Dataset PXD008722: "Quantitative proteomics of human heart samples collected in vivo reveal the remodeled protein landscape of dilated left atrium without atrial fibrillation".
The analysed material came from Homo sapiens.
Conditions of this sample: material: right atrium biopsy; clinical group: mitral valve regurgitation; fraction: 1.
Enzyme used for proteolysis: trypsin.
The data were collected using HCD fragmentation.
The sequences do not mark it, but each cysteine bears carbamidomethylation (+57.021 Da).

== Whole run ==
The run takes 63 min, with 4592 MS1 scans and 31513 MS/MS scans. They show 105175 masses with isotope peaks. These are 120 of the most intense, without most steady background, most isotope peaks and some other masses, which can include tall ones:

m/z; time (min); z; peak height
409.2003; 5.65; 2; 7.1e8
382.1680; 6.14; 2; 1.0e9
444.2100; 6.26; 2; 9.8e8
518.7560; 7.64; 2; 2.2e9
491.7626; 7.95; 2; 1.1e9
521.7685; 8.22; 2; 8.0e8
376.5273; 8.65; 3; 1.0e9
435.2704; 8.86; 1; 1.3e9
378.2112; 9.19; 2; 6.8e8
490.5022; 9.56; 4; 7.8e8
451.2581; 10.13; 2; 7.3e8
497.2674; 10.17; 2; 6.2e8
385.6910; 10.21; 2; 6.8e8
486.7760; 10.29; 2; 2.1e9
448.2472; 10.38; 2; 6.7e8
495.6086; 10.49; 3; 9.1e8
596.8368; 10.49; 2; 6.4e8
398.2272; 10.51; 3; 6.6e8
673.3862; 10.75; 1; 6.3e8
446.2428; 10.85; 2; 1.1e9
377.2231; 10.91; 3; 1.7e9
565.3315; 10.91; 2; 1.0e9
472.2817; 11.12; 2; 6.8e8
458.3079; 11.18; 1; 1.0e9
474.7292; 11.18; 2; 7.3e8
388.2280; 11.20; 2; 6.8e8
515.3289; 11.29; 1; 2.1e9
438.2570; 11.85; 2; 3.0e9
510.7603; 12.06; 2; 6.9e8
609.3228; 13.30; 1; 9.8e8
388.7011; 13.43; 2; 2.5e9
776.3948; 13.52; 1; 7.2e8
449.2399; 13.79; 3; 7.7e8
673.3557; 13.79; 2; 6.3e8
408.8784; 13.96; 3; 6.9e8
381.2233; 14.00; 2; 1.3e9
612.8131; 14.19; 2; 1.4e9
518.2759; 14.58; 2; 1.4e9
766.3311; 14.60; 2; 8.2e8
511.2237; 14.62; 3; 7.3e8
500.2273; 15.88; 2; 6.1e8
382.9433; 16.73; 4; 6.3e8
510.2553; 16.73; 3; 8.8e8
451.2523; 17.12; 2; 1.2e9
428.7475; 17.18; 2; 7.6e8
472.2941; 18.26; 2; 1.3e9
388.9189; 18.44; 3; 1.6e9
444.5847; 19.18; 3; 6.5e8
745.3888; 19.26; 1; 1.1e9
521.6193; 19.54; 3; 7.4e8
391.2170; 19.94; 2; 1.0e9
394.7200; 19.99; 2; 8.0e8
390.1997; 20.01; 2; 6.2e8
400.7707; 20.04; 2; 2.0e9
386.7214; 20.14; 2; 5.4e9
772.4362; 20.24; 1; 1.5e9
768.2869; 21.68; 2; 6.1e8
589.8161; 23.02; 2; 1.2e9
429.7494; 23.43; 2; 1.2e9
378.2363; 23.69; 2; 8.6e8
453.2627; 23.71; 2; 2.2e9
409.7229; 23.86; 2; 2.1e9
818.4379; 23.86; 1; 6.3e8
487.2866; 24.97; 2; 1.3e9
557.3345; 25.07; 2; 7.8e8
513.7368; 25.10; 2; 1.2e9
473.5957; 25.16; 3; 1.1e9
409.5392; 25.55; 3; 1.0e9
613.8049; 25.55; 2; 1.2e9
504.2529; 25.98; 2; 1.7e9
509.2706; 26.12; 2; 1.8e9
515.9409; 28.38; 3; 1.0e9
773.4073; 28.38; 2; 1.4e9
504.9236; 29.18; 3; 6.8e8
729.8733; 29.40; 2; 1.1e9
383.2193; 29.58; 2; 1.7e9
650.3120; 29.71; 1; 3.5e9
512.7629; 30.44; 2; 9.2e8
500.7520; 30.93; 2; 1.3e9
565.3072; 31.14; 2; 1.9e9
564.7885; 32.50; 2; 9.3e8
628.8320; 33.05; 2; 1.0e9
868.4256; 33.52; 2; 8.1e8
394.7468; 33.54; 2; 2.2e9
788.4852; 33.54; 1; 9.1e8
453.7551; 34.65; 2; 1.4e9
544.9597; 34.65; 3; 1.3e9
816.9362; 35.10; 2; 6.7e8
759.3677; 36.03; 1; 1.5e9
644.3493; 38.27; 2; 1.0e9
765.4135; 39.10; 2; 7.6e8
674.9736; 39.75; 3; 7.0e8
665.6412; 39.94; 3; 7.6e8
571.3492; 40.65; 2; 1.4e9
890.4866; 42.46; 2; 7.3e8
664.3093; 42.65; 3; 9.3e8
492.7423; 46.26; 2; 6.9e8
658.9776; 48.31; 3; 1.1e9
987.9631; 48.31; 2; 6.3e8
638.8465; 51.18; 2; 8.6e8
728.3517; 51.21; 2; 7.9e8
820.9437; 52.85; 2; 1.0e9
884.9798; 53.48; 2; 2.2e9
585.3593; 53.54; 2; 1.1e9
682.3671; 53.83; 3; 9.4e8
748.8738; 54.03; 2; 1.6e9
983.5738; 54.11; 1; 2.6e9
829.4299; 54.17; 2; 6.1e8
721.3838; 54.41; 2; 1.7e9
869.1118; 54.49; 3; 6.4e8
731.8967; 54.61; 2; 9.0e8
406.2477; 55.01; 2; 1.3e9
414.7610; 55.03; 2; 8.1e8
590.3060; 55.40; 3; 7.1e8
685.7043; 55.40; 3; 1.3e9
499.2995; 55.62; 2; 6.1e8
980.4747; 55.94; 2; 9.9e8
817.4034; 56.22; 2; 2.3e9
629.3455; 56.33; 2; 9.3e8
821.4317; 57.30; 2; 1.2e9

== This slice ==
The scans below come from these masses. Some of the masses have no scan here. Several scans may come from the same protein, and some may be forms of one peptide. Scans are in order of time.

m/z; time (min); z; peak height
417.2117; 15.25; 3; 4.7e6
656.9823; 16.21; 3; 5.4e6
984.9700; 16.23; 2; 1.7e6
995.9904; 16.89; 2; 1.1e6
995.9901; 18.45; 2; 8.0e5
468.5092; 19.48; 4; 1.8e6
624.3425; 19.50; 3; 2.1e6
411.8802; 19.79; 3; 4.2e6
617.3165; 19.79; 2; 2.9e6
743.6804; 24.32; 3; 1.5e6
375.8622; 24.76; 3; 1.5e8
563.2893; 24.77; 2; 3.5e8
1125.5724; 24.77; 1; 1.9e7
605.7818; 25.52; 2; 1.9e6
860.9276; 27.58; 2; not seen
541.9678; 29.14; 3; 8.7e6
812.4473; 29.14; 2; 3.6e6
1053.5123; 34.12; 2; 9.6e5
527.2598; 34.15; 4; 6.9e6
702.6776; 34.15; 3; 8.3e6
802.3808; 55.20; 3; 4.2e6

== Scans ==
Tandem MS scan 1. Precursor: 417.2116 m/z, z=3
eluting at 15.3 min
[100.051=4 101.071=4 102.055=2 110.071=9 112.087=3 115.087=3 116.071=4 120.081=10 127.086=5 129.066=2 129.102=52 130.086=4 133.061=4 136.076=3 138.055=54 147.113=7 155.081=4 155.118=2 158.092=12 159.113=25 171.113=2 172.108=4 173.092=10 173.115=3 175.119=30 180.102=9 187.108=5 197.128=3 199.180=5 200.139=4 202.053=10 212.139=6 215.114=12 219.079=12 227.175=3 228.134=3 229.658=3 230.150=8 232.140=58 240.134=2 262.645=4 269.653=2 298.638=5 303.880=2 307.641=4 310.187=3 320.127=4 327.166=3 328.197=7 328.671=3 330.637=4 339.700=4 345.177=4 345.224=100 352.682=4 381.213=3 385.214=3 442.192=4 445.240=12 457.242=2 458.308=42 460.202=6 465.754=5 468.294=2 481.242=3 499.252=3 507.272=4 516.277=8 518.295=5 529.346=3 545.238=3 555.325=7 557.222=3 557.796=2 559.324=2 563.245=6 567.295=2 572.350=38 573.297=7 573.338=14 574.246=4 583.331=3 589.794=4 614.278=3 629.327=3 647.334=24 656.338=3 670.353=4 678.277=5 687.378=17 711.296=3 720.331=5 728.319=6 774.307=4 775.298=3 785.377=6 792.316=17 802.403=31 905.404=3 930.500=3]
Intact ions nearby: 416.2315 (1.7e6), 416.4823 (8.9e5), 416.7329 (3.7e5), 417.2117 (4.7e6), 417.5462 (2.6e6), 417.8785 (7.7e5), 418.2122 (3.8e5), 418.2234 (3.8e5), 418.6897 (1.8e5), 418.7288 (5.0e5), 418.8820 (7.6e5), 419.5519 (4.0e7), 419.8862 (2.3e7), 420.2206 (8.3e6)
Potential peptides:
#1 AM[+15.9949]TKDN[+0.9840]NLLGR 0.80
#2 AM[+15.9949]TKDNN[+0.9840]LLGR 0.15
The site of the modification is ambiguous.
Protein: Heat shock 70 kDa protein 1A (HSPA1A, P0DMV8) (or a close relative)
Labelled peaks for the first candidate: 112.087 R-NH3 immonium, 155.081 b2-CH4SO, 158.092 y1-NH3, 171.113 internal LG, 173.115 y3++, 175.119 y1, 199.180 internal LL-CO, 200.139 internal NL-CO, 212.139 internal TK-H2O, 215.114 y2-NH3, 219.079 b2, 227.175 internal LL, 228.134 internal NL, 229.658 y4++, 230.150 internal TK, 232.140 y2, 320.127 b3, 327.166 internal TKD-H2O, 328.197 y3-NH3, 330.637 b6-H2O++, 345.177 internal TKD, 345.224 y3, 457.242 y8-NH3++, 458.308 y4, 460.202 internal TKDN[+0.9840], 465.754 y8++, 499.252 b5-CH4SO, 507.272 y9-H2O++, 516.277 y9++, 545.238 b5-H2O, 555.325 y5-NH3, 557.796 y10-CH4SO++, 563.245 b5, 572.350 y5, 589.794 y10++, 614.278 b6-CH4SO, 670.353 y6-NH3, 678.277 b6, 687.378 y6, 728.319 b7-CH4SO, 774.307 b7-H2O, 775.298 b7-NH3, 785.377 y7-NH3, 792.316 b7, 802.403 y7, 905.404 b8, 930.500 y8

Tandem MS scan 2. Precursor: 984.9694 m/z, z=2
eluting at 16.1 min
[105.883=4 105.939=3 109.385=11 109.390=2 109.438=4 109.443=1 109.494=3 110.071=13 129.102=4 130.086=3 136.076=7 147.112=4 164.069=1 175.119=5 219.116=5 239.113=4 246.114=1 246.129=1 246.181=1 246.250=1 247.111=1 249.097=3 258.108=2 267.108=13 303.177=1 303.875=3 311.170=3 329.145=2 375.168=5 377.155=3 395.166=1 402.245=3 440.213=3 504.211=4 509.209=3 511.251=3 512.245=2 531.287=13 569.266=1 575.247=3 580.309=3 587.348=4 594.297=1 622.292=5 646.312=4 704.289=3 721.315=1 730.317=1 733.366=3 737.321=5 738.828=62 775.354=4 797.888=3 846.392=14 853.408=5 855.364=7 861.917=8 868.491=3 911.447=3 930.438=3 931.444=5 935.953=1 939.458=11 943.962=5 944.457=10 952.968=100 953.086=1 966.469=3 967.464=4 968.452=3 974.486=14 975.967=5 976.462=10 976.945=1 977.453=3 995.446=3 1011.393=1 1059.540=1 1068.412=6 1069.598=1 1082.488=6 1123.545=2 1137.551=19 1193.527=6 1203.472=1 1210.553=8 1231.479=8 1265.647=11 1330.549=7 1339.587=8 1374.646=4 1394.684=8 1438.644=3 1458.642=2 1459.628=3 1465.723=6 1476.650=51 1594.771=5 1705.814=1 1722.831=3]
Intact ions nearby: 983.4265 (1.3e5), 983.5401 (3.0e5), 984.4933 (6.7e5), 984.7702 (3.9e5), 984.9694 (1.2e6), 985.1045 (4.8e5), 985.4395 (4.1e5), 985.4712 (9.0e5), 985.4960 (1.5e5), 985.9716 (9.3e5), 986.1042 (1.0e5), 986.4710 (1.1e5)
Potential peptides:
#1 M[+15.9949]VQEAEKYKAEDEVQR 0.99
Protein: Heat shock 70 kDa protein 1A (HSPA1A, P0DMV8)
Labelled peaks: 136.076 Y immonium, 175.119 y1, 219.116 a2, 247.111 b2, 303.177 y2, 311.170 b3-CH4SO, 329.145 internal QEA, 375.168 b3, 402.245 y3, 440.213 b4-CH4SO, 504.211 b4, 511.251 b5-CH4SO, 531.287 y4, 575.247 b5, 646.312 y5, 704.289 b6, 733.366 y12++, 775.354 y6, 797.888 y13++, 846.392 y7, 853.408 y14-NH3++, 861.917 y14++, 911.447 y15++, 931.444 b8-CH4SO, 952.968 parent-CH4SO++, 974.486 y8, 975.967 parent-H2O++, 976.462 parent-NH3++, 995.446 b8, 1059.540 b9-CH4SO, 1123.545 b9, 1137.551 y9, 1265.647 y10, 1374.646 b12-CH4SO, 1394.684 y11, 1438.644 b12, 1465.723 y12, 1594.771 y13, 1705.814 y14-NH3, 1722.831 y14

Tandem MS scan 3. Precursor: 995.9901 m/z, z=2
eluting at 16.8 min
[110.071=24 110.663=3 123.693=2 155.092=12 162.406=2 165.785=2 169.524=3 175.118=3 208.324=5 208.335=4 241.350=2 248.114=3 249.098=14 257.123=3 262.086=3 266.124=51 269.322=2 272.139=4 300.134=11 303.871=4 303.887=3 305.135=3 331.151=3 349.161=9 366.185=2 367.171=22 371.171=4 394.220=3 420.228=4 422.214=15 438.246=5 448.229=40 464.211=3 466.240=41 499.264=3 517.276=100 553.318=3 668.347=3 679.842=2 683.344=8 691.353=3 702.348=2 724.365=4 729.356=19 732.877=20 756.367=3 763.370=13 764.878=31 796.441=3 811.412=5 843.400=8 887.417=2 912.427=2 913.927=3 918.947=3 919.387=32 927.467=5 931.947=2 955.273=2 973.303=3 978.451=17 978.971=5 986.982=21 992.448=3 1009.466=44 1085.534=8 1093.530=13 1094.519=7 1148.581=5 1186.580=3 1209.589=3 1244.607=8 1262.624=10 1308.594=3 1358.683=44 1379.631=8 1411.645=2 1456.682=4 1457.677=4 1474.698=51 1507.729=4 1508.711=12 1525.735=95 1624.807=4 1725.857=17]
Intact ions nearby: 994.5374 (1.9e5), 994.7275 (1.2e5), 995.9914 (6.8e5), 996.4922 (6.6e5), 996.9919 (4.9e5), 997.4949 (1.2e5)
Potential peptides:
#1 HQTVPQNTGGKNPDPW[+15.9949]AK 0.75
Protein: Serotransferrin (TF, P02787), if the peptide is right
Labelled peaks: 110.071 H immonium, 248.114 b2-H2O, 249.098 b2-NH3, 266.124 b2, 272.139 internal PW[+15.9949]-CO, 300.134 internal PW[+15.9949], 349.161 b3-H2O, 367.171 b3, 371.171 internal PW[+15.9949]A, 420.228 y3, 438.246 a4, 448.229 b4-H2O, 466.240 b4, 499.264 y4-H2O, 517.276 y4, 691.353 b6, 729.356 y6, 763.370 y14++, 843.400 y7, 887.417 b16++, 913.927 b17-H2O++, 918.947 y17-NH3++, 927.467 y17++, 986.982 parent-H2O++, 1085.534 y10, 1148.581 b11, 1186.580 y11, 1244.607 b12-H2O, 1262.624 b12, 1411.645 y13-NH3, 1456.682 b14-H2O, 1457.677 b14-NH3, 1474.698 b14, 1507.729 y14-H2O, 1508.711 y14-NH3, 1525.735 y14, 1624.807 y15, 1725.857 y16

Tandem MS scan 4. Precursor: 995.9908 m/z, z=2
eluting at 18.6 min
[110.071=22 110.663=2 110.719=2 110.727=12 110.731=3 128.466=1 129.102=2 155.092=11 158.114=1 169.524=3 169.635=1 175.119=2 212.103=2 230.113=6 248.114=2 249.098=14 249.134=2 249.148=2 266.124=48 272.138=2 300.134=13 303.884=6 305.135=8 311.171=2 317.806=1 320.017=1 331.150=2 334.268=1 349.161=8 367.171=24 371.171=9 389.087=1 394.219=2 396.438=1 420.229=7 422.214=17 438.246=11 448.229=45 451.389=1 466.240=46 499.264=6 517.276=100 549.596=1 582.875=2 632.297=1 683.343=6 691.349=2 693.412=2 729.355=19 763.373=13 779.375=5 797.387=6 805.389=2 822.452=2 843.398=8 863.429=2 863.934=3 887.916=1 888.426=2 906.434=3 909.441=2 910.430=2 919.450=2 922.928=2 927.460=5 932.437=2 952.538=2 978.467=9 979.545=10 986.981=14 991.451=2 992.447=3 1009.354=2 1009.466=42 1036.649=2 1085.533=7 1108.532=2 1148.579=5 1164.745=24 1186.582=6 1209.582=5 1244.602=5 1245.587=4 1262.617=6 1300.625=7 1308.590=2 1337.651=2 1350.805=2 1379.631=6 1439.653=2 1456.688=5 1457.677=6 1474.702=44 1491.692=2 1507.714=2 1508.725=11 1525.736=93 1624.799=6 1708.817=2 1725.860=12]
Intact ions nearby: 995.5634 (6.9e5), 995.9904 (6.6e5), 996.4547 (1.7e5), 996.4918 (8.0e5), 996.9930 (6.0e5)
Potential peptides:
#1 HQTVPQNTGGKNPDPW[+15.9949]AK 0.70
Protein: Serotransferrin (TF, P02787), if the peptide is right
Labelled peaks: 110.071 H immonium, 129.102 y1-H2O, 212.103 internal NP, 230.113 internal QT, 248.114 b2-H2O, 249.098 b2-NH3, 266.124 b2, 272.138 internal PW[+15.9949]-CO, 300.134 internal PW[+15.9949], 349.161 b3-H2O, 367.171 b3, 371.171 internal PW[+15.9949]A, 438.246 a4, 448.229 b4-H2O, 466.240 b4, 499.264 y4-H2O, 517.276 y4, 632.297 y5, 691.349 b6, 729.355 y6, 763.373 y14++, 805.389 b7, 843.398 y7, 863.429 y16++, 863.934 y16++ iso1, 888.426 b8-H2O, 906.434 b8, 922.928 b17++, 927.460 y17++, 986.981 parent-H2O++, 1085.533 y10, 1148.579 b11, 1186.582 y11, 1244.602 b12-H2O, 1245.587 b12-NH3, 1262.617 b12, 1300.625 y12, 1456.688 b14-H2O, 1457.677 b14-NH3, 1474.702 b14, 1507.714 y14-H2O, 1525.736 y14, 1624.799 y15, 1708.817 y16-NH3, 1725.860 y16

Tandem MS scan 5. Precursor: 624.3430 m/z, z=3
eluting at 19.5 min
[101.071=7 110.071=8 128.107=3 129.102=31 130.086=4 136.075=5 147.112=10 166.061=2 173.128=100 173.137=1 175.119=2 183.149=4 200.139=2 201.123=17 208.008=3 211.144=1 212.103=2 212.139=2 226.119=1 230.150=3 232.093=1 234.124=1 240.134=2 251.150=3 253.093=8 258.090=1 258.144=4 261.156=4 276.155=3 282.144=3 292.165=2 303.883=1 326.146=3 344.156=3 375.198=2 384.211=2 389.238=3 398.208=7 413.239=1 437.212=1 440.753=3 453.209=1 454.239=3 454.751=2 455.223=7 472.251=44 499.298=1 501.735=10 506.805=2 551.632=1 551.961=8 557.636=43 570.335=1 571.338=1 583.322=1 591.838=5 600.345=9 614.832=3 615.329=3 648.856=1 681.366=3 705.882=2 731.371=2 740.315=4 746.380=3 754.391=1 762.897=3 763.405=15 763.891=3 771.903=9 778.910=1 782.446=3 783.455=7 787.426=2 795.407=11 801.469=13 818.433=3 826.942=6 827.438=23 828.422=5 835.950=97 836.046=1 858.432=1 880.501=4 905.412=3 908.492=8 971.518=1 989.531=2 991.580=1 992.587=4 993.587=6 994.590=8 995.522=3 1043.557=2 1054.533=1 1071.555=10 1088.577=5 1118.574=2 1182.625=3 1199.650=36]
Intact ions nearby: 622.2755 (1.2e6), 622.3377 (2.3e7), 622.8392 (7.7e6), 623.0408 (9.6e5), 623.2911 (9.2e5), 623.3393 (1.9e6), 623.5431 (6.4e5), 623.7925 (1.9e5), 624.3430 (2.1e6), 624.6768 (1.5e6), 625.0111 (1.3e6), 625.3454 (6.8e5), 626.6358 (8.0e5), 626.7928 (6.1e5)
Potential peptides:
#1 TVPIREQGNIYKPNNK 0.99
Protein: Caveolin-1 (CAV1, Q03135)
Labelled peaks: 101.071 Q immonium, 129.102 y1-H2O, 130.086 y1-NH3, 136.075 Y immonium, 147.112 y1, 173.128 a2, 183.149 internal PI-CO, 201.123 b2, 211.144 internal PI, 212.103 internal PN, 261.156 y2, 292.165 y5-NH3++, 326.146 internal PNN, 375.198 y3, 454.239 y4-H2O, 455.223 y4-NH3, 472.251 y4, 557.636 y14+++, 583.322 y5-NH3, 600.345 y5, 681.366 internal PIREQG, 746.380 y6-NH3, 763.405 y6, 778.910 y13-NH3++, 787.426 y13++, 826.942 y14-H2O++, 827.438 y14-NH3++, 835.950 y14++, 995.522 b9

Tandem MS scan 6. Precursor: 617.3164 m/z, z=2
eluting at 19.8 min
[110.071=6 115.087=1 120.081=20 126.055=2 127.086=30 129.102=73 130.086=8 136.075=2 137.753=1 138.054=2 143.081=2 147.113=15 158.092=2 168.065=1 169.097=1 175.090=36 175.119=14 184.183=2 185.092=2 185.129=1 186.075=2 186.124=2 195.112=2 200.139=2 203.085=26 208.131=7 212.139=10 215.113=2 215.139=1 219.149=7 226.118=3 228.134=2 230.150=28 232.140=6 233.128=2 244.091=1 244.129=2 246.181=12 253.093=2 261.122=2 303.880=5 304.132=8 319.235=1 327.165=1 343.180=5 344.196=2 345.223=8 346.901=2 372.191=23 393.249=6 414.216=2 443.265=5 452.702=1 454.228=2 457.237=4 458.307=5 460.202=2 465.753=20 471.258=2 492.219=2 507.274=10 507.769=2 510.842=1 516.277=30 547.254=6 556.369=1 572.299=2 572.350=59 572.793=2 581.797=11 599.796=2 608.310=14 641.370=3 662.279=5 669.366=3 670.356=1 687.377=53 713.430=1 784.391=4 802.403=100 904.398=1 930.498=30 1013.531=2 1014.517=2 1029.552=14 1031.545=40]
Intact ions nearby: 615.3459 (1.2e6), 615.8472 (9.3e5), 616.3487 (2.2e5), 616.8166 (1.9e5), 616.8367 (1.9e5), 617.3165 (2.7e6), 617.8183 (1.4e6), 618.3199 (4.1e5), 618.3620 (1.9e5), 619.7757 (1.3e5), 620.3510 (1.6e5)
Potential peptides:
#1 AMTKDN[+0.9840]NLLGR 0.99
Protein: Heat shock 70 kDa protein 1A (HSPA1A, P0DMV8) (or a close relative)
Labelled peaks: 158.092 y1-NH3, 175.090 a2, 175.119 y1, 200.139 internal NL-CO, 203.085 b2, 212.139 internal TK-H2O, 215.113 y2-NH3, 228.134 internal NL, 230.150 internal TK, 232.140 y2, 244.129 internal KD, 304.132 b3, 344.196 y6++, 345.223 y3, 414.216 b4-H2O, 457.237 y8-NH3++, 458.307 y4, 460.202 internal TKDN[+0.9840], 465.753 y8++, 507.274 y9-H2O++, 516.277 y9++, 547.254 b5, 572.350 y5, 572.793 y10-H2O++, 581.797 y10++, 608.310 parent-H2O++, 662.279 b6, 670.356 y6-NH3, 687.377 y6, 784.391 y7-H2O, 802.403 y7, 930.498 y8, 1013.531 y9-H2O, 1014.517 y9-NH3, 1031.545 y9

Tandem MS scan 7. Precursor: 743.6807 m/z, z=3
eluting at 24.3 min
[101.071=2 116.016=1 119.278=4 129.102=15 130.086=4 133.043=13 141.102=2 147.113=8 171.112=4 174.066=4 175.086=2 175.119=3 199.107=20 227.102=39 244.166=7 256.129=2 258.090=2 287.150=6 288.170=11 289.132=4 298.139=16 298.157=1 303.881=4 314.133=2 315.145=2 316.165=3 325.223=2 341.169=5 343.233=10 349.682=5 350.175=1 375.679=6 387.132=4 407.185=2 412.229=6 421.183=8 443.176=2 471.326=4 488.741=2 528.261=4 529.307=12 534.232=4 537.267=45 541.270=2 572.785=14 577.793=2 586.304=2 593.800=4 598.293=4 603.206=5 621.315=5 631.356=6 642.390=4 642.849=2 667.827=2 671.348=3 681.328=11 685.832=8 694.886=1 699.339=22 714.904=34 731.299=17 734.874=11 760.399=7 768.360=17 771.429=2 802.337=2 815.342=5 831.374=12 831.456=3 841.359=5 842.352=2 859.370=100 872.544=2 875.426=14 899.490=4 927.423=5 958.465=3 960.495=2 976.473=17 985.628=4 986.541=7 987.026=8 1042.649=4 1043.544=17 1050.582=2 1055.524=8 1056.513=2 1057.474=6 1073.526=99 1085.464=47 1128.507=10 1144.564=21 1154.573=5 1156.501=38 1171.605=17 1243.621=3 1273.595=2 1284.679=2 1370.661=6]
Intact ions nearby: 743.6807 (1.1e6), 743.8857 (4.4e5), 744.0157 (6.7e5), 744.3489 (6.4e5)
Potential peptides:
#1 [+27.9949]-NLREGTCPEAPTDECKPVK 0.90
Protein: Serotransferrin (TF, P02787)
Labelled peaks: 129.102 y1-H2O, 130.086 y1-NH3, 133.043 C(cam) immonium, 147.113 y1, 171.112 internal PT-CO, 199.107 internal PT, 227.102 internal PE, 256.129 b2, 258.090 internal CP, 289.132 internal CK, 298.139 internal PEA, 314.133 internal PTD, 325.223 y3-H2O, 341.169 b6-H2O++, 343.233 y3, 350.175 b6++, 387.132 internal CPE, 412.229 b3, 421.183 b7-H2O++, 443.176 internal PTDE, 471.326 y4, 488.741 y8++, 528.261 y9-H2O++, 534.232 b9-H2O++, 537.267 y9++, 541.270 b4, 572.785 y10++, 598.293 b5, 603.206 internal PTDEC, 631.356 y5, 671.348 a6, 681.328 b6-H2O, 685.832 y12++, 699.339 b6, 731.299 internal PTDECK, 760.399 y6, 831.374 a7, 841.359 b7-H2O, 859.370 b7, 875.426 y7, 958.465 y8-H2O, 976.473 y8, 1055.524 y9-H2O, 1057.474 a9, 1073.526 y9, 1085.464 b9, 1128.507 a10, 1144.564 y10, 1156.501 b10, 1273.595 y11, 1370.661 y12

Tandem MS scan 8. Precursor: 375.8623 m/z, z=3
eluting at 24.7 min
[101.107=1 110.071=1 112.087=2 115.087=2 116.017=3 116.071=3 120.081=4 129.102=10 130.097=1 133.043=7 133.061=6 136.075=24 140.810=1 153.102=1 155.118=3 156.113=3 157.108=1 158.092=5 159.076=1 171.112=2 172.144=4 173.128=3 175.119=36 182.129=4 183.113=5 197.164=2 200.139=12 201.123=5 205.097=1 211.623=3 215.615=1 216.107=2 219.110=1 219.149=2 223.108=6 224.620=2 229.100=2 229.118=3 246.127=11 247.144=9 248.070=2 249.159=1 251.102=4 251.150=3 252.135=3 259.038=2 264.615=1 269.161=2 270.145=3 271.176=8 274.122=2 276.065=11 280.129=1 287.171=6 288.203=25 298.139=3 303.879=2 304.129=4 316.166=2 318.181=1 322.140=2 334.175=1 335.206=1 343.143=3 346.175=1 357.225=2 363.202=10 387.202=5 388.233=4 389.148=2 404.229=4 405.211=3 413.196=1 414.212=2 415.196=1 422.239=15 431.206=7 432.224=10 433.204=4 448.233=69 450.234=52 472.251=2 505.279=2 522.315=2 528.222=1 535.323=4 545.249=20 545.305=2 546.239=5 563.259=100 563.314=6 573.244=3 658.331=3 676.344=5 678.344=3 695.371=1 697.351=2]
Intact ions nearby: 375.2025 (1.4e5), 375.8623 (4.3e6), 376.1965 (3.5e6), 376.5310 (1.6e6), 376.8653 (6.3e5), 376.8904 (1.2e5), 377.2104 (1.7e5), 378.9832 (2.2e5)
Potential peptides:
#1 KASYLDCIR 0.99
Protein: Serotransferrin (TF, P02787)
Labelled peaks: 101.107 a1, 112.087 R-NH3 immonium, 133.043 C(cam) immonium, 136.075 Y immonium, 157.108 y1-H2O, 158.092 y1-NH3, 159.076 internal AS, 172.144 a2, 175.119 y1, 182.129 b2-H2O, 183.113 b2-NH3, 200.139 b2, 201.123 internal LD-CO, 216.107 y3-NH3++, 223.108 internal SY-CO, 224.620 y3++, 229.118 internal LD, 246.127 internal CI-CO, 248.070 internal DC-CO, 251.102 internal SY, 269.161 b3-H2O, 270.145 b3-NH3, 271.176 y2-NH3, 274.122 internal CI, 276.065 internal DC, 287.171 b3, 288.203 y2, 304.129 internal ASY-H2O, 322.140 internal ASY, 389.148 internal LDC, 422.239 a4, 431.206 y3-NH3, 432.224 b4-H2O, 433.204 b4-NH3, 448.233 y3, 450.234 b4, 535.323 a5, 545.249 y4-H2O, 545.305 b5-H2O, 563.259 y4, 563.314 b5, 658.331 y5-H2O, 676.344 y5, 678.344 b6

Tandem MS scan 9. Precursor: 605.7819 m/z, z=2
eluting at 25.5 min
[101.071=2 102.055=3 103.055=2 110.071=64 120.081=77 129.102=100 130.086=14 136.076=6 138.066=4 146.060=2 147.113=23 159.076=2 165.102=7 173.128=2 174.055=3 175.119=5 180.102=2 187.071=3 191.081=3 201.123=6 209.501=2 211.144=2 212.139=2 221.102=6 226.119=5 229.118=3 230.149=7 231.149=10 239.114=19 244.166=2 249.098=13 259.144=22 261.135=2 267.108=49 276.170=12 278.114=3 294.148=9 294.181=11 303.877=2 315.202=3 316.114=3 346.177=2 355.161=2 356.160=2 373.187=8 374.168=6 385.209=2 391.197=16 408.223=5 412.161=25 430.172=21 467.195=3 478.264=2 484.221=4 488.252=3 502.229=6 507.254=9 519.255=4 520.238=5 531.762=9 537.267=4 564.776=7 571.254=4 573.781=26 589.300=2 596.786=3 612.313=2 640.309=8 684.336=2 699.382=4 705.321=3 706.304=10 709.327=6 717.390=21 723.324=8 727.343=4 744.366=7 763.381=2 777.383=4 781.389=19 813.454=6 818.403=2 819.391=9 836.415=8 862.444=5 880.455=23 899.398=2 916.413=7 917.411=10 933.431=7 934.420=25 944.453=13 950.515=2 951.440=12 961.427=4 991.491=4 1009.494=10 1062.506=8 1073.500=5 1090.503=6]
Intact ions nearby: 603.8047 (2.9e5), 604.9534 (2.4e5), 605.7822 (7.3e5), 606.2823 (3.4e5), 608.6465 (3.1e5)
Potential peptides:
#1 HEYPLSW[+3.9949]M[+15.9949]K 0.90
Protein: NAD-dependent protein deacetylase sirtuin-2 (SIRT2, Q8IXJ6)
Labelled peaks: 102.055 E immonium, 110.071 H immonium, 129.102 y1-H2O, 130.086 y1-NH3, 136.076 Y immonium, 147.113 y1, 230.149 y2-CH4SO, 239.114 a2, 249.098 b2-H2O, 267.108 b2, 294.148 y2, 391.197 y6++, 412.161 b3-H2O, 430.172 b3, 467.195 y3-NH3, 484.221 y3, 488.252 internal PLSW[+3.9949], 507.254 y4-CH4SO, 571.254 y4, 573.781 parent-CH4SO++, 612.313 a5, 640.309 b5, 684.336 y5, 709.327 b6-H2O, 717.390 y6-CH4SO, 727.343 b6, 763.381 y6-H2O, 781.389 y6, 880.455 y7-CH4SO, 899.398 b7-H2O, 917.411 b7, 944.453 y7, 1009.494 y8-CH4SO, 1073.500 y8

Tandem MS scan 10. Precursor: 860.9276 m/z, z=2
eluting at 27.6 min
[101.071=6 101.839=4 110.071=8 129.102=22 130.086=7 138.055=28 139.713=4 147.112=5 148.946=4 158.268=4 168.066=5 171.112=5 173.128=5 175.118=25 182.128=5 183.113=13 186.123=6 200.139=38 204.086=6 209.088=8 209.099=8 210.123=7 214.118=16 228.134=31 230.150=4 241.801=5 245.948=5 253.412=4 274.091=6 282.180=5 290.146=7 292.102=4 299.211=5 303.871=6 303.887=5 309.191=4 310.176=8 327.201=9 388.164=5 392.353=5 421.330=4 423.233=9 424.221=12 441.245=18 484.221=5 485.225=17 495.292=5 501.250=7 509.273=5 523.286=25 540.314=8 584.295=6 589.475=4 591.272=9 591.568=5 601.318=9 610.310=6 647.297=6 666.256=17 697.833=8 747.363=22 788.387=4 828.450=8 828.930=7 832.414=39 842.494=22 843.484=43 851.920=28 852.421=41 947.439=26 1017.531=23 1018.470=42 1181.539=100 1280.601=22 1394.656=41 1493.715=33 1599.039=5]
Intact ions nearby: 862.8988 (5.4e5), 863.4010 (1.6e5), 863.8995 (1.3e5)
Potential peptides:
#1 QVVNVYADGKEVEDR 0.99
Protein: Butyrophilin subfamily 3 member A1 (BTN3A1, O00481) (or a close relative)
Labelled peaks: 101.071 a1, 175.118 y1, 186.123 internal GK, 200.139 a2, 210.123 b2-H2O, 214.118 internal VN, 228.134 b2, 290.146 y2, 299.211 a3, 309.191 b3-H2O, 310.176 b3-NH3, 327.201 b3, 423.233 b4-H2O, 424.221 b4-NH3, 441.245 b4, 523.286 b5-NH3, 540.314 b5, 591.272 y10++, 647.297 y5, 697.833 y12++, 747.363 y13++, 788.387 y14-NH3++, 832.414 y7, 851.920 parent-H2O++, 852.421 parent-H2O++ iso1, 947.439 y8, 1018.470 y9, 1181.539 y10, 1280.601 y11, 1394.656 y12, 1493.715 y13

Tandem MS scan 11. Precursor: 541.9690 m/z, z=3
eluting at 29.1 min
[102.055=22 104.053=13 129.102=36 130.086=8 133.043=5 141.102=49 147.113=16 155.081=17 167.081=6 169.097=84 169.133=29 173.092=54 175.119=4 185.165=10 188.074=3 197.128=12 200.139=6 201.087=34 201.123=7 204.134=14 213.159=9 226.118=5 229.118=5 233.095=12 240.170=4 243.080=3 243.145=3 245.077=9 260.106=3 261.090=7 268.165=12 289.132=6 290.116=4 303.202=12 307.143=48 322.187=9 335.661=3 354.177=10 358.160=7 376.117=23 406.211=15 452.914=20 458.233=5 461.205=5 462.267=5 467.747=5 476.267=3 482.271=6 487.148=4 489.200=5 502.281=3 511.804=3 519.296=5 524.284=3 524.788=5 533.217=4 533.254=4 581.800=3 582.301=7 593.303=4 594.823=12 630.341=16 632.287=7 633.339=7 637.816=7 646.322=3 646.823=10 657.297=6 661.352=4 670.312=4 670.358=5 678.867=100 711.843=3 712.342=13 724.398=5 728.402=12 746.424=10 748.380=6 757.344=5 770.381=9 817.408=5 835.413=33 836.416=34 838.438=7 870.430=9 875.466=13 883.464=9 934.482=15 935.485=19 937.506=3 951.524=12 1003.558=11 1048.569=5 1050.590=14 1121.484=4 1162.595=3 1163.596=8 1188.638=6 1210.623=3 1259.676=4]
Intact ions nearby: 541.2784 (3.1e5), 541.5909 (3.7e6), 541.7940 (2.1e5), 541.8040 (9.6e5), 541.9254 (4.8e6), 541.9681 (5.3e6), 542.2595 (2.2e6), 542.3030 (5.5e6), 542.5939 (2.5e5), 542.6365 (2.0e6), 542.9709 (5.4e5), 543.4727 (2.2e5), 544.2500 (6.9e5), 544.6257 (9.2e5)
Potential peptides:
#1 APVPAGQKELNIVCK 0.99
Protein: Sulfite oxidase, mitochondrial (SUOX, P51687)
Labelled peaks: 102.055 E immonium, 129.102 y1-H2O, 130.086 y1-NH3, 133.043 C(cam) immonium, 141.102 a2, 147.113 y1, 169.097 b2, 226.118 internal PAG, 240.170 a3, 268.165 b3, 289.132 y2-H2O, 290.116 y2-NH3, 307.143 y2, 354.177 internal PAGQ, 406.211 y3, 452.914 y12+++, 482.271 internal PAGQK, 502.281 y8++, 519.296 y4, 594.823 y10++, 630.341 y11++, 633.339 y5, 670.358 y12-NH3++, 678.867 y12++, 728.402 y13++, 746.424 y6, 875.466 y7, 1003.558 y8, 1188.638 y10, 1259.676 y11

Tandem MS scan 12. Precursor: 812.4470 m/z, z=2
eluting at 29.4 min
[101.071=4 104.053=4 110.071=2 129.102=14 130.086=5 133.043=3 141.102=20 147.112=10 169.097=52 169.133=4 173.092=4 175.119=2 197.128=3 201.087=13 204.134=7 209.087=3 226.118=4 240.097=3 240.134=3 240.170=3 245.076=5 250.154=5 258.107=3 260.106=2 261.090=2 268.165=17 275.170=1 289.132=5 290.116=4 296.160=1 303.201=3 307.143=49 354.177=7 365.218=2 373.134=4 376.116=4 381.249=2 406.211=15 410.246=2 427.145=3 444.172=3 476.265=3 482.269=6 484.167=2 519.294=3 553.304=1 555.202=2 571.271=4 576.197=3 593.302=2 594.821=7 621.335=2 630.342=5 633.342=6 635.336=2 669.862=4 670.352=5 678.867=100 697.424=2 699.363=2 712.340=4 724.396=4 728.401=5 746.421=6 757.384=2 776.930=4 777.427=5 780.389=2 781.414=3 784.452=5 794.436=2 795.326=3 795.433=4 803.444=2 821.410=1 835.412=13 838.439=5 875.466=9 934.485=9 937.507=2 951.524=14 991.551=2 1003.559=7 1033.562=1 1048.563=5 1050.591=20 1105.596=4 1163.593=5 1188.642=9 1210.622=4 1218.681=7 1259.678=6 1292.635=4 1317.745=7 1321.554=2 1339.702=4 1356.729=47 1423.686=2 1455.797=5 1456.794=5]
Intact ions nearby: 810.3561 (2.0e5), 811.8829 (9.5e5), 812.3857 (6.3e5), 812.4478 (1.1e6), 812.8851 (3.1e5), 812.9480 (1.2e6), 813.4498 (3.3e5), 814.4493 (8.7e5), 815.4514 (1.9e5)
The same neutral mass as scan 11, at another charge and at about the same time. Recurring here: that scan's y7, y8, y10, y10++, y11, y11++, y12++ and y13++.
Potential peptides:
#1 APVPAGQKELNIVCK 0.99
Protein: Sulfite oxidase, mitochondrial (SUOX, P51687)
Labelled peaks: 101.071 Q immonium, 129.102 y1-H2O, 130.086 y1-NH3, 133.043 C(cam) immonium, 141.102 a2, 147.112 y1, 169.097 b2, 169.133 internal PV-CO, 197.128 internal PV, 226.118 internal PAG, 240.170 a3, 250.154 b3-H2O, 260.106 internal VC, 268.165 b3, 289.132 y2-H2O, 290.116 y2-NH3, 307.143 y2, 354.177 internal PAGQ, 365.218 b4, 406.211 y3, 482.269 internal PAGQK, 519.294 y4, 553.304 b11++, 594.821 y10++, 621.335 b7, 630.342 y11++, 633.342 y5, 669.862 y12-H2O++, 670.352 y12-NH3++, 678.867 y12++, 728.401 y13++, 746.421 y6, 776.930 y14++, 777.427 y14++ iso1, 803.444 parent-H2O++, 875.466 y7, 991.551 b10, 1003.559 y8, 1105.596 b11, 1188.642 y10, 1218.681 b12, 1259.678 y11, 1317.745 b13, 1339.702 y12-NH3, 1356.729 y12, 1455.797 y13, 1456.794 y13 iso1

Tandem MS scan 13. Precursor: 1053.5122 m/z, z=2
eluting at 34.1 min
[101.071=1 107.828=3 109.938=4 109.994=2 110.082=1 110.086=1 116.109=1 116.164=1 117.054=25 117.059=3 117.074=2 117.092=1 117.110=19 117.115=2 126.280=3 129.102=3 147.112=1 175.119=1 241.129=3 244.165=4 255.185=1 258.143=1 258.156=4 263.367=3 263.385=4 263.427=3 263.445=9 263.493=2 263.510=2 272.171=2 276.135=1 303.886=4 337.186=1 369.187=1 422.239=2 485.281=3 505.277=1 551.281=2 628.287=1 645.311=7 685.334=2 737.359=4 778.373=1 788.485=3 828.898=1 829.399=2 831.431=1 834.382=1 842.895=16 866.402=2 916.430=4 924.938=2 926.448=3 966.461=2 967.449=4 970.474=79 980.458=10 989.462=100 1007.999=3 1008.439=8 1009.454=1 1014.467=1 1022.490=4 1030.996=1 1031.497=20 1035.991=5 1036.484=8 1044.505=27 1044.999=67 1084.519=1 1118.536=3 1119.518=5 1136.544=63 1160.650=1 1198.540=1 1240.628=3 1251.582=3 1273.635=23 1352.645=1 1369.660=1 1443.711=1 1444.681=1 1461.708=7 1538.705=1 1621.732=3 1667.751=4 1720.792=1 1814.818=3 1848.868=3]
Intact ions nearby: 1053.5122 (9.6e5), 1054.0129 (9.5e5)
Potential peptides:
#1 TRQVCPLDNREWEFQK 0.99
Protein: E3 ubiquitin-protein ligase RBX1 (RBX1, P62877)
Labelled peaks: 101.071 Q immonium, 129.102 y1-H2O, 147.112 y1, 241.129 b2-NH3, 258.143 y2-NH3, 258.156 b2, 276.135 internal FQ, 369.187 b3-NH3, 422.239 y3, 485.281 b4, 551.281 y4, 628.287 b5-NH3, 645.311 b5, 685.334 b11++, 737.359 y5, 778.373 b12++, 834.382 b13-NH3++, 842.895 b13++, 866.402 y6, 916.430 b14++, 924.938 y14++, 970.474 b8, 980.458 b15++, 1044.505 parent-H2O++, 1044.999 parent-NH3++, 1084.519 b9, 1118.536 y8-H2O, 1119.518 y8-NH3, 1136.544 y8, 1240.628 b10, 1251.582 y9, 1352.645 b11-NH3, 1369.660 b11, 1444.681 y11-NH3, 1461.708 y11, 1538.705 b12-NH3, 1621.732 y12, 1667.751 b13-NH3, 1720.792 y13, 1814.818 b14-NH3, 1848.868 y14

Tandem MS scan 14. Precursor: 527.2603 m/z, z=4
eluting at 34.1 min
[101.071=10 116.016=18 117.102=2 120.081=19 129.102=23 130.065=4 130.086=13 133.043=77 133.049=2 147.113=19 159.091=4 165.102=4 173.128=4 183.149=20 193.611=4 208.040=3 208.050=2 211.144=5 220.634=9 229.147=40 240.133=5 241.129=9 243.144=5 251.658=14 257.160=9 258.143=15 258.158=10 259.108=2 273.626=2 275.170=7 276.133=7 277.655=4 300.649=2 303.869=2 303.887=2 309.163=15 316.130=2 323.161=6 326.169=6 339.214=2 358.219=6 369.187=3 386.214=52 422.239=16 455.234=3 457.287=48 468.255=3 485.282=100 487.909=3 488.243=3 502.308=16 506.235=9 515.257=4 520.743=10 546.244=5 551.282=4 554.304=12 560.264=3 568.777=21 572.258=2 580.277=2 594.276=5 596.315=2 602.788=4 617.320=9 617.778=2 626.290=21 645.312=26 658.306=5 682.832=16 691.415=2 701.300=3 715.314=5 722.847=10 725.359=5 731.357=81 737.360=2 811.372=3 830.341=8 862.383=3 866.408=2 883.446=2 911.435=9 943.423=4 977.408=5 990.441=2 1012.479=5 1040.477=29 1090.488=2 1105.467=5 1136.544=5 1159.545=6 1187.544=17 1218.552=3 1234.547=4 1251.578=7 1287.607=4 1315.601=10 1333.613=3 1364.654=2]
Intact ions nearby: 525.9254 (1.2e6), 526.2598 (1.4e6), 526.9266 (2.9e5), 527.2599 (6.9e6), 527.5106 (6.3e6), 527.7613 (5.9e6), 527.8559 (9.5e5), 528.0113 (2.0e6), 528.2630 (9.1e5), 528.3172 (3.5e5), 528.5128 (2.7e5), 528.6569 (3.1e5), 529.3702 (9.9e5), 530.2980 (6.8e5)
The same neutral mass as scan 13, in a different charge state and at about the same time. The peaks in common include scan 13's b5, y1, y3, y4, y5, y6, y8 and y9.
Potential peptides:
#1 TRQVCPLDNREWEFQK 0.99
Protein: E3 ubiquitin-protein ligase RBX1 (RBX1, P62877)
Labelled peaks: 101.071 Q immonium, 120.081 F immonium, 129.102 y1-H2O, 130.086 y1-NH3, 133.043 C(cam) immonium, 147.113 y1, 159.091 W immonium, 183.149 internal PL-CO, 193.611 b3++, 211.144 internal PL, 241.129 b2-NH3, 243.144 b4++, 257.160 y2-H2O, 258.143 y2-NH3, 258.158 b2, 275.170 y2, 276.133 internal FQ, 316.130 internal EW, 323.161 b5++, 326.169 internal PLD, 358.219 a3, 369.187 y5++, 386.214 b3, 422.239 y3, 457.287 a4, 468.255 b4-NH3, 485.282 b4, 487.909 y11+++, 488.243 y11+++ iso1, 551.282 y4, 560.264 y8-NH3++, 568.777 y8++, 596.315 internal PLDNR, 617.320 a5, 617.778 y9-NH3++, 626.290 y9++, 645.312 b5, 682.832 y10++, 722.847 y11-NH3++, 725.359 internal PLDNRE, 731.357 y11++, 737.360 y5, 811.372 y12++, 866.408 y6, 1136.544 y8, 1234.547 y9-NH3, 1251.578 y9, 1364.654 y10

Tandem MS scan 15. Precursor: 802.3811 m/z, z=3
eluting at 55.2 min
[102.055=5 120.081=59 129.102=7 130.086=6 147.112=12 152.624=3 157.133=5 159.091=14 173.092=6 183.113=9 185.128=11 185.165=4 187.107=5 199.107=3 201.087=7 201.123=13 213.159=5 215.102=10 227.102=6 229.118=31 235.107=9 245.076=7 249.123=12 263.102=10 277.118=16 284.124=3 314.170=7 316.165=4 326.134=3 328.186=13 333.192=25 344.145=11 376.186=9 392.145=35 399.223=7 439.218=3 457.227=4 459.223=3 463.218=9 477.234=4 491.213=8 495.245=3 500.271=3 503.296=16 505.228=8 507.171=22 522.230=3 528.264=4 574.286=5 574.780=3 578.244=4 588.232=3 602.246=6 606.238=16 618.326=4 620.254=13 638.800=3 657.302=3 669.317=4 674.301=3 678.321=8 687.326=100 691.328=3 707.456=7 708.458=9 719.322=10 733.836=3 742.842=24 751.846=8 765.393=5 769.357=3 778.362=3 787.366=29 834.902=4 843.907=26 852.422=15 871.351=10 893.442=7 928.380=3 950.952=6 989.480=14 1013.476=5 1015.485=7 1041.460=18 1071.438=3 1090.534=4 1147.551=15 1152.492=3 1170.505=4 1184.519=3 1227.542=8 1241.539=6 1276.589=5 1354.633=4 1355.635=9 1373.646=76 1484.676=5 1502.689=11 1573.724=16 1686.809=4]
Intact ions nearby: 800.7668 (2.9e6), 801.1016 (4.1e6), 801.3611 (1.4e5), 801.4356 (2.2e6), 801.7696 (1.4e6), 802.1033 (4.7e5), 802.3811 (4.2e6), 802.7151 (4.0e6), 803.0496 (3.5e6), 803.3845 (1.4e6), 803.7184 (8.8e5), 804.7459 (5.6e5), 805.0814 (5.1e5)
Potential peptides:
#1 IDFEDVIAEPEGTHSFDGIWK 0.99
Protein: Caveolin-1 (CAV1, Q03135)
Labelled peaks: 102.055 E immonium, 120.081 F immonium, 129.102 y1-H2O, 130.086 y1-NH3, 147.112 y1, 157.133 internal IA-CO, 159.091 W immonium, 173.092 internal AE-CO, 185.128 internal IA, 185.165 internal VI-CO, 187.107 internal DV-CO, 199.107 internal EP-CO, 201.087 internal AE, 201.123 a2, 213.159 internal VI, 215.102 internal DV, 227.102 internal EP, 229.118 b2, 235.107 internal SF, 245.076 internal ED, 249.123 internal FE-CO, 263.102 internal DF, 277.118 internal FE, 284.124 internal PEG, 314.170 internal IAE, 316.165 y2-NH3, 326.134 internal EDV-H2O, 328.186 internal DVI, 333.192 y2, 344.145 internal EDV, 376.186 b3, 392.145 internal DFE, 399.223 internal DVIA, 457.227 internal EDVI, 477.234 a4, 491.213 internal FEDV, 495.245 y8++, 503.296 y4, 505.228 b4, 507.171 internal DFED, 522.230 internal PEGTH, 602.246 b5-H2O, 618.326 y5, 620.254 b5, 638.800 y11++, 678.321 y12-H2O++, 687.326 y12++, 691.328 a6, 719.322 b6, 742.842 y13-H2O++, 751.846 y13++, 765.393 y6, 778.362 y14-H2O++, 787.366 y14++, 834.902 y15-H2O++, 843.907 y15++, 852.422 y7, 893.442 y16++, 950.952 y17++, 989.480 y8, 1015.485 y18++, 1090.534 y9, 1147.551 y10, 1276.589 y11, 1355.635 y12-H2O, 1373.646 y12, 1484.676 y13-H2O, 1502.689 y13, 1573.724 y14, 1686.809 y15

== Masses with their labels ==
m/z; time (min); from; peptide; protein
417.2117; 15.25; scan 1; AM[+15.9949]TKDN[+0.9840]NLLGR (site uncertain); HSPA1A (or a close relative)
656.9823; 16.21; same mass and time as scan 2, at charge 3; M[+15.9949]VQEAEKYKAEDEVQR; HSPA1A
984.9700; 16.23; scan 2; M[+15.9949]VQEAEKYKAEDEVQR; HSPA1A
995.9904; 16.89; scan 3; HQTVPQNTGGKNPDPW[+15.9949]AK (uncertain); TF, if the peptide is right
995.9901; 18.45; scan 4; HQTVPQNTGGKNPDPW[+15.9949]AK (uncertain); TF, if the peptide is right
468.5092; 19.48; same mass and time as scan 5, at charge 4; TVPIREQGNIYKPNNK; CAV1
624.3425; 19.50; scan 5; TVPIREQGNIYKPNNK; CAV1
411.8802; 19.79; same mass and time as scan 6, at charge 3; AMTKDN[+0.9840]NLLGR; HSPA1A (or a close relative)
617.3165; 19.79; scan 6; AMTKDN[+0.9840]NLLGR; HSPA1A (or a close relative)
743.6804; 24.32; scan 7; [+27.9949]-NLREGTCPEAPTDECKPVK; TF
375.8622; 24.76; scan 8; KASYLDCIR; TF
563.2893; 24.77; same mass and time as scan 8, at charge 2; KASYLDCIR; TF
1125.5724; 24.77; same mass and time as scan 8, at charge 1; KASYLDCIR; TF
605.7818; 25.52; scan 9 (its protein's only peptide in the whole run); HEYPLSW[+3.9949]M[+15.9949]K; SIRT2 (rests on one peptide)
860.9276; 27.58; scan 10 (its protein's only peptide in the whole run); QVVNVYADGKEVEDR; BTN3A1 (or a close relative) (rests on one peptide)
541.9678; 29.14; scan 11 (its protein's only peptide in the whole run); APVPAGQKELNIVCK; SUOX (rests on one peptide)
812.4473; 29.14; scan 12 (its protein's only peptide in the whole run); APVPAGQKELNIVCK; SUOX (rests on one peptide)
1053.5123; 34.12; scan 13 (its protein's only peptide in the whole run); TRQVCPLDNREWEFQK; RBX1 (rests on one peptide)
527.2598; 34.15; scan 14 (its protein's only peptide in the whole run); TRQVCPLDNREWEFQK; RBX1 (rests on one peptide)
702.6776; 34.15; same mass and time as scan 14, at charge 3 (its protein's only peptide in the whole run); TRQVCPLDNREWEFQK; RBX1 (rests on one peptide)
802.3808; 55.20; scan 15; IDFEDVIAEPEGTHSFDGIWK; CAV1

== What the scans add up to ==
- Scans 1, 2 and 6: 2 peptides of Heat shock 70 kDa protein 1A (HSPA1A, P0DMV8). These scans cover residues 448-458 and 518-533 of its 641 residues. 1 of the peptides could also come from a close relative.
- Scans 5 and 15: 2 peptides of Caveolin-1 (CAV1, Q03135). These scans cover residues 15-30 and 66-86 of its 178 residues.
- Scans 7 and 8: 2 peptides of Serotransferrin (TF, P02787). These scans cover residues 61-69 and 344-362 of its 698 residues. Scans 3 and 4 may belong here too.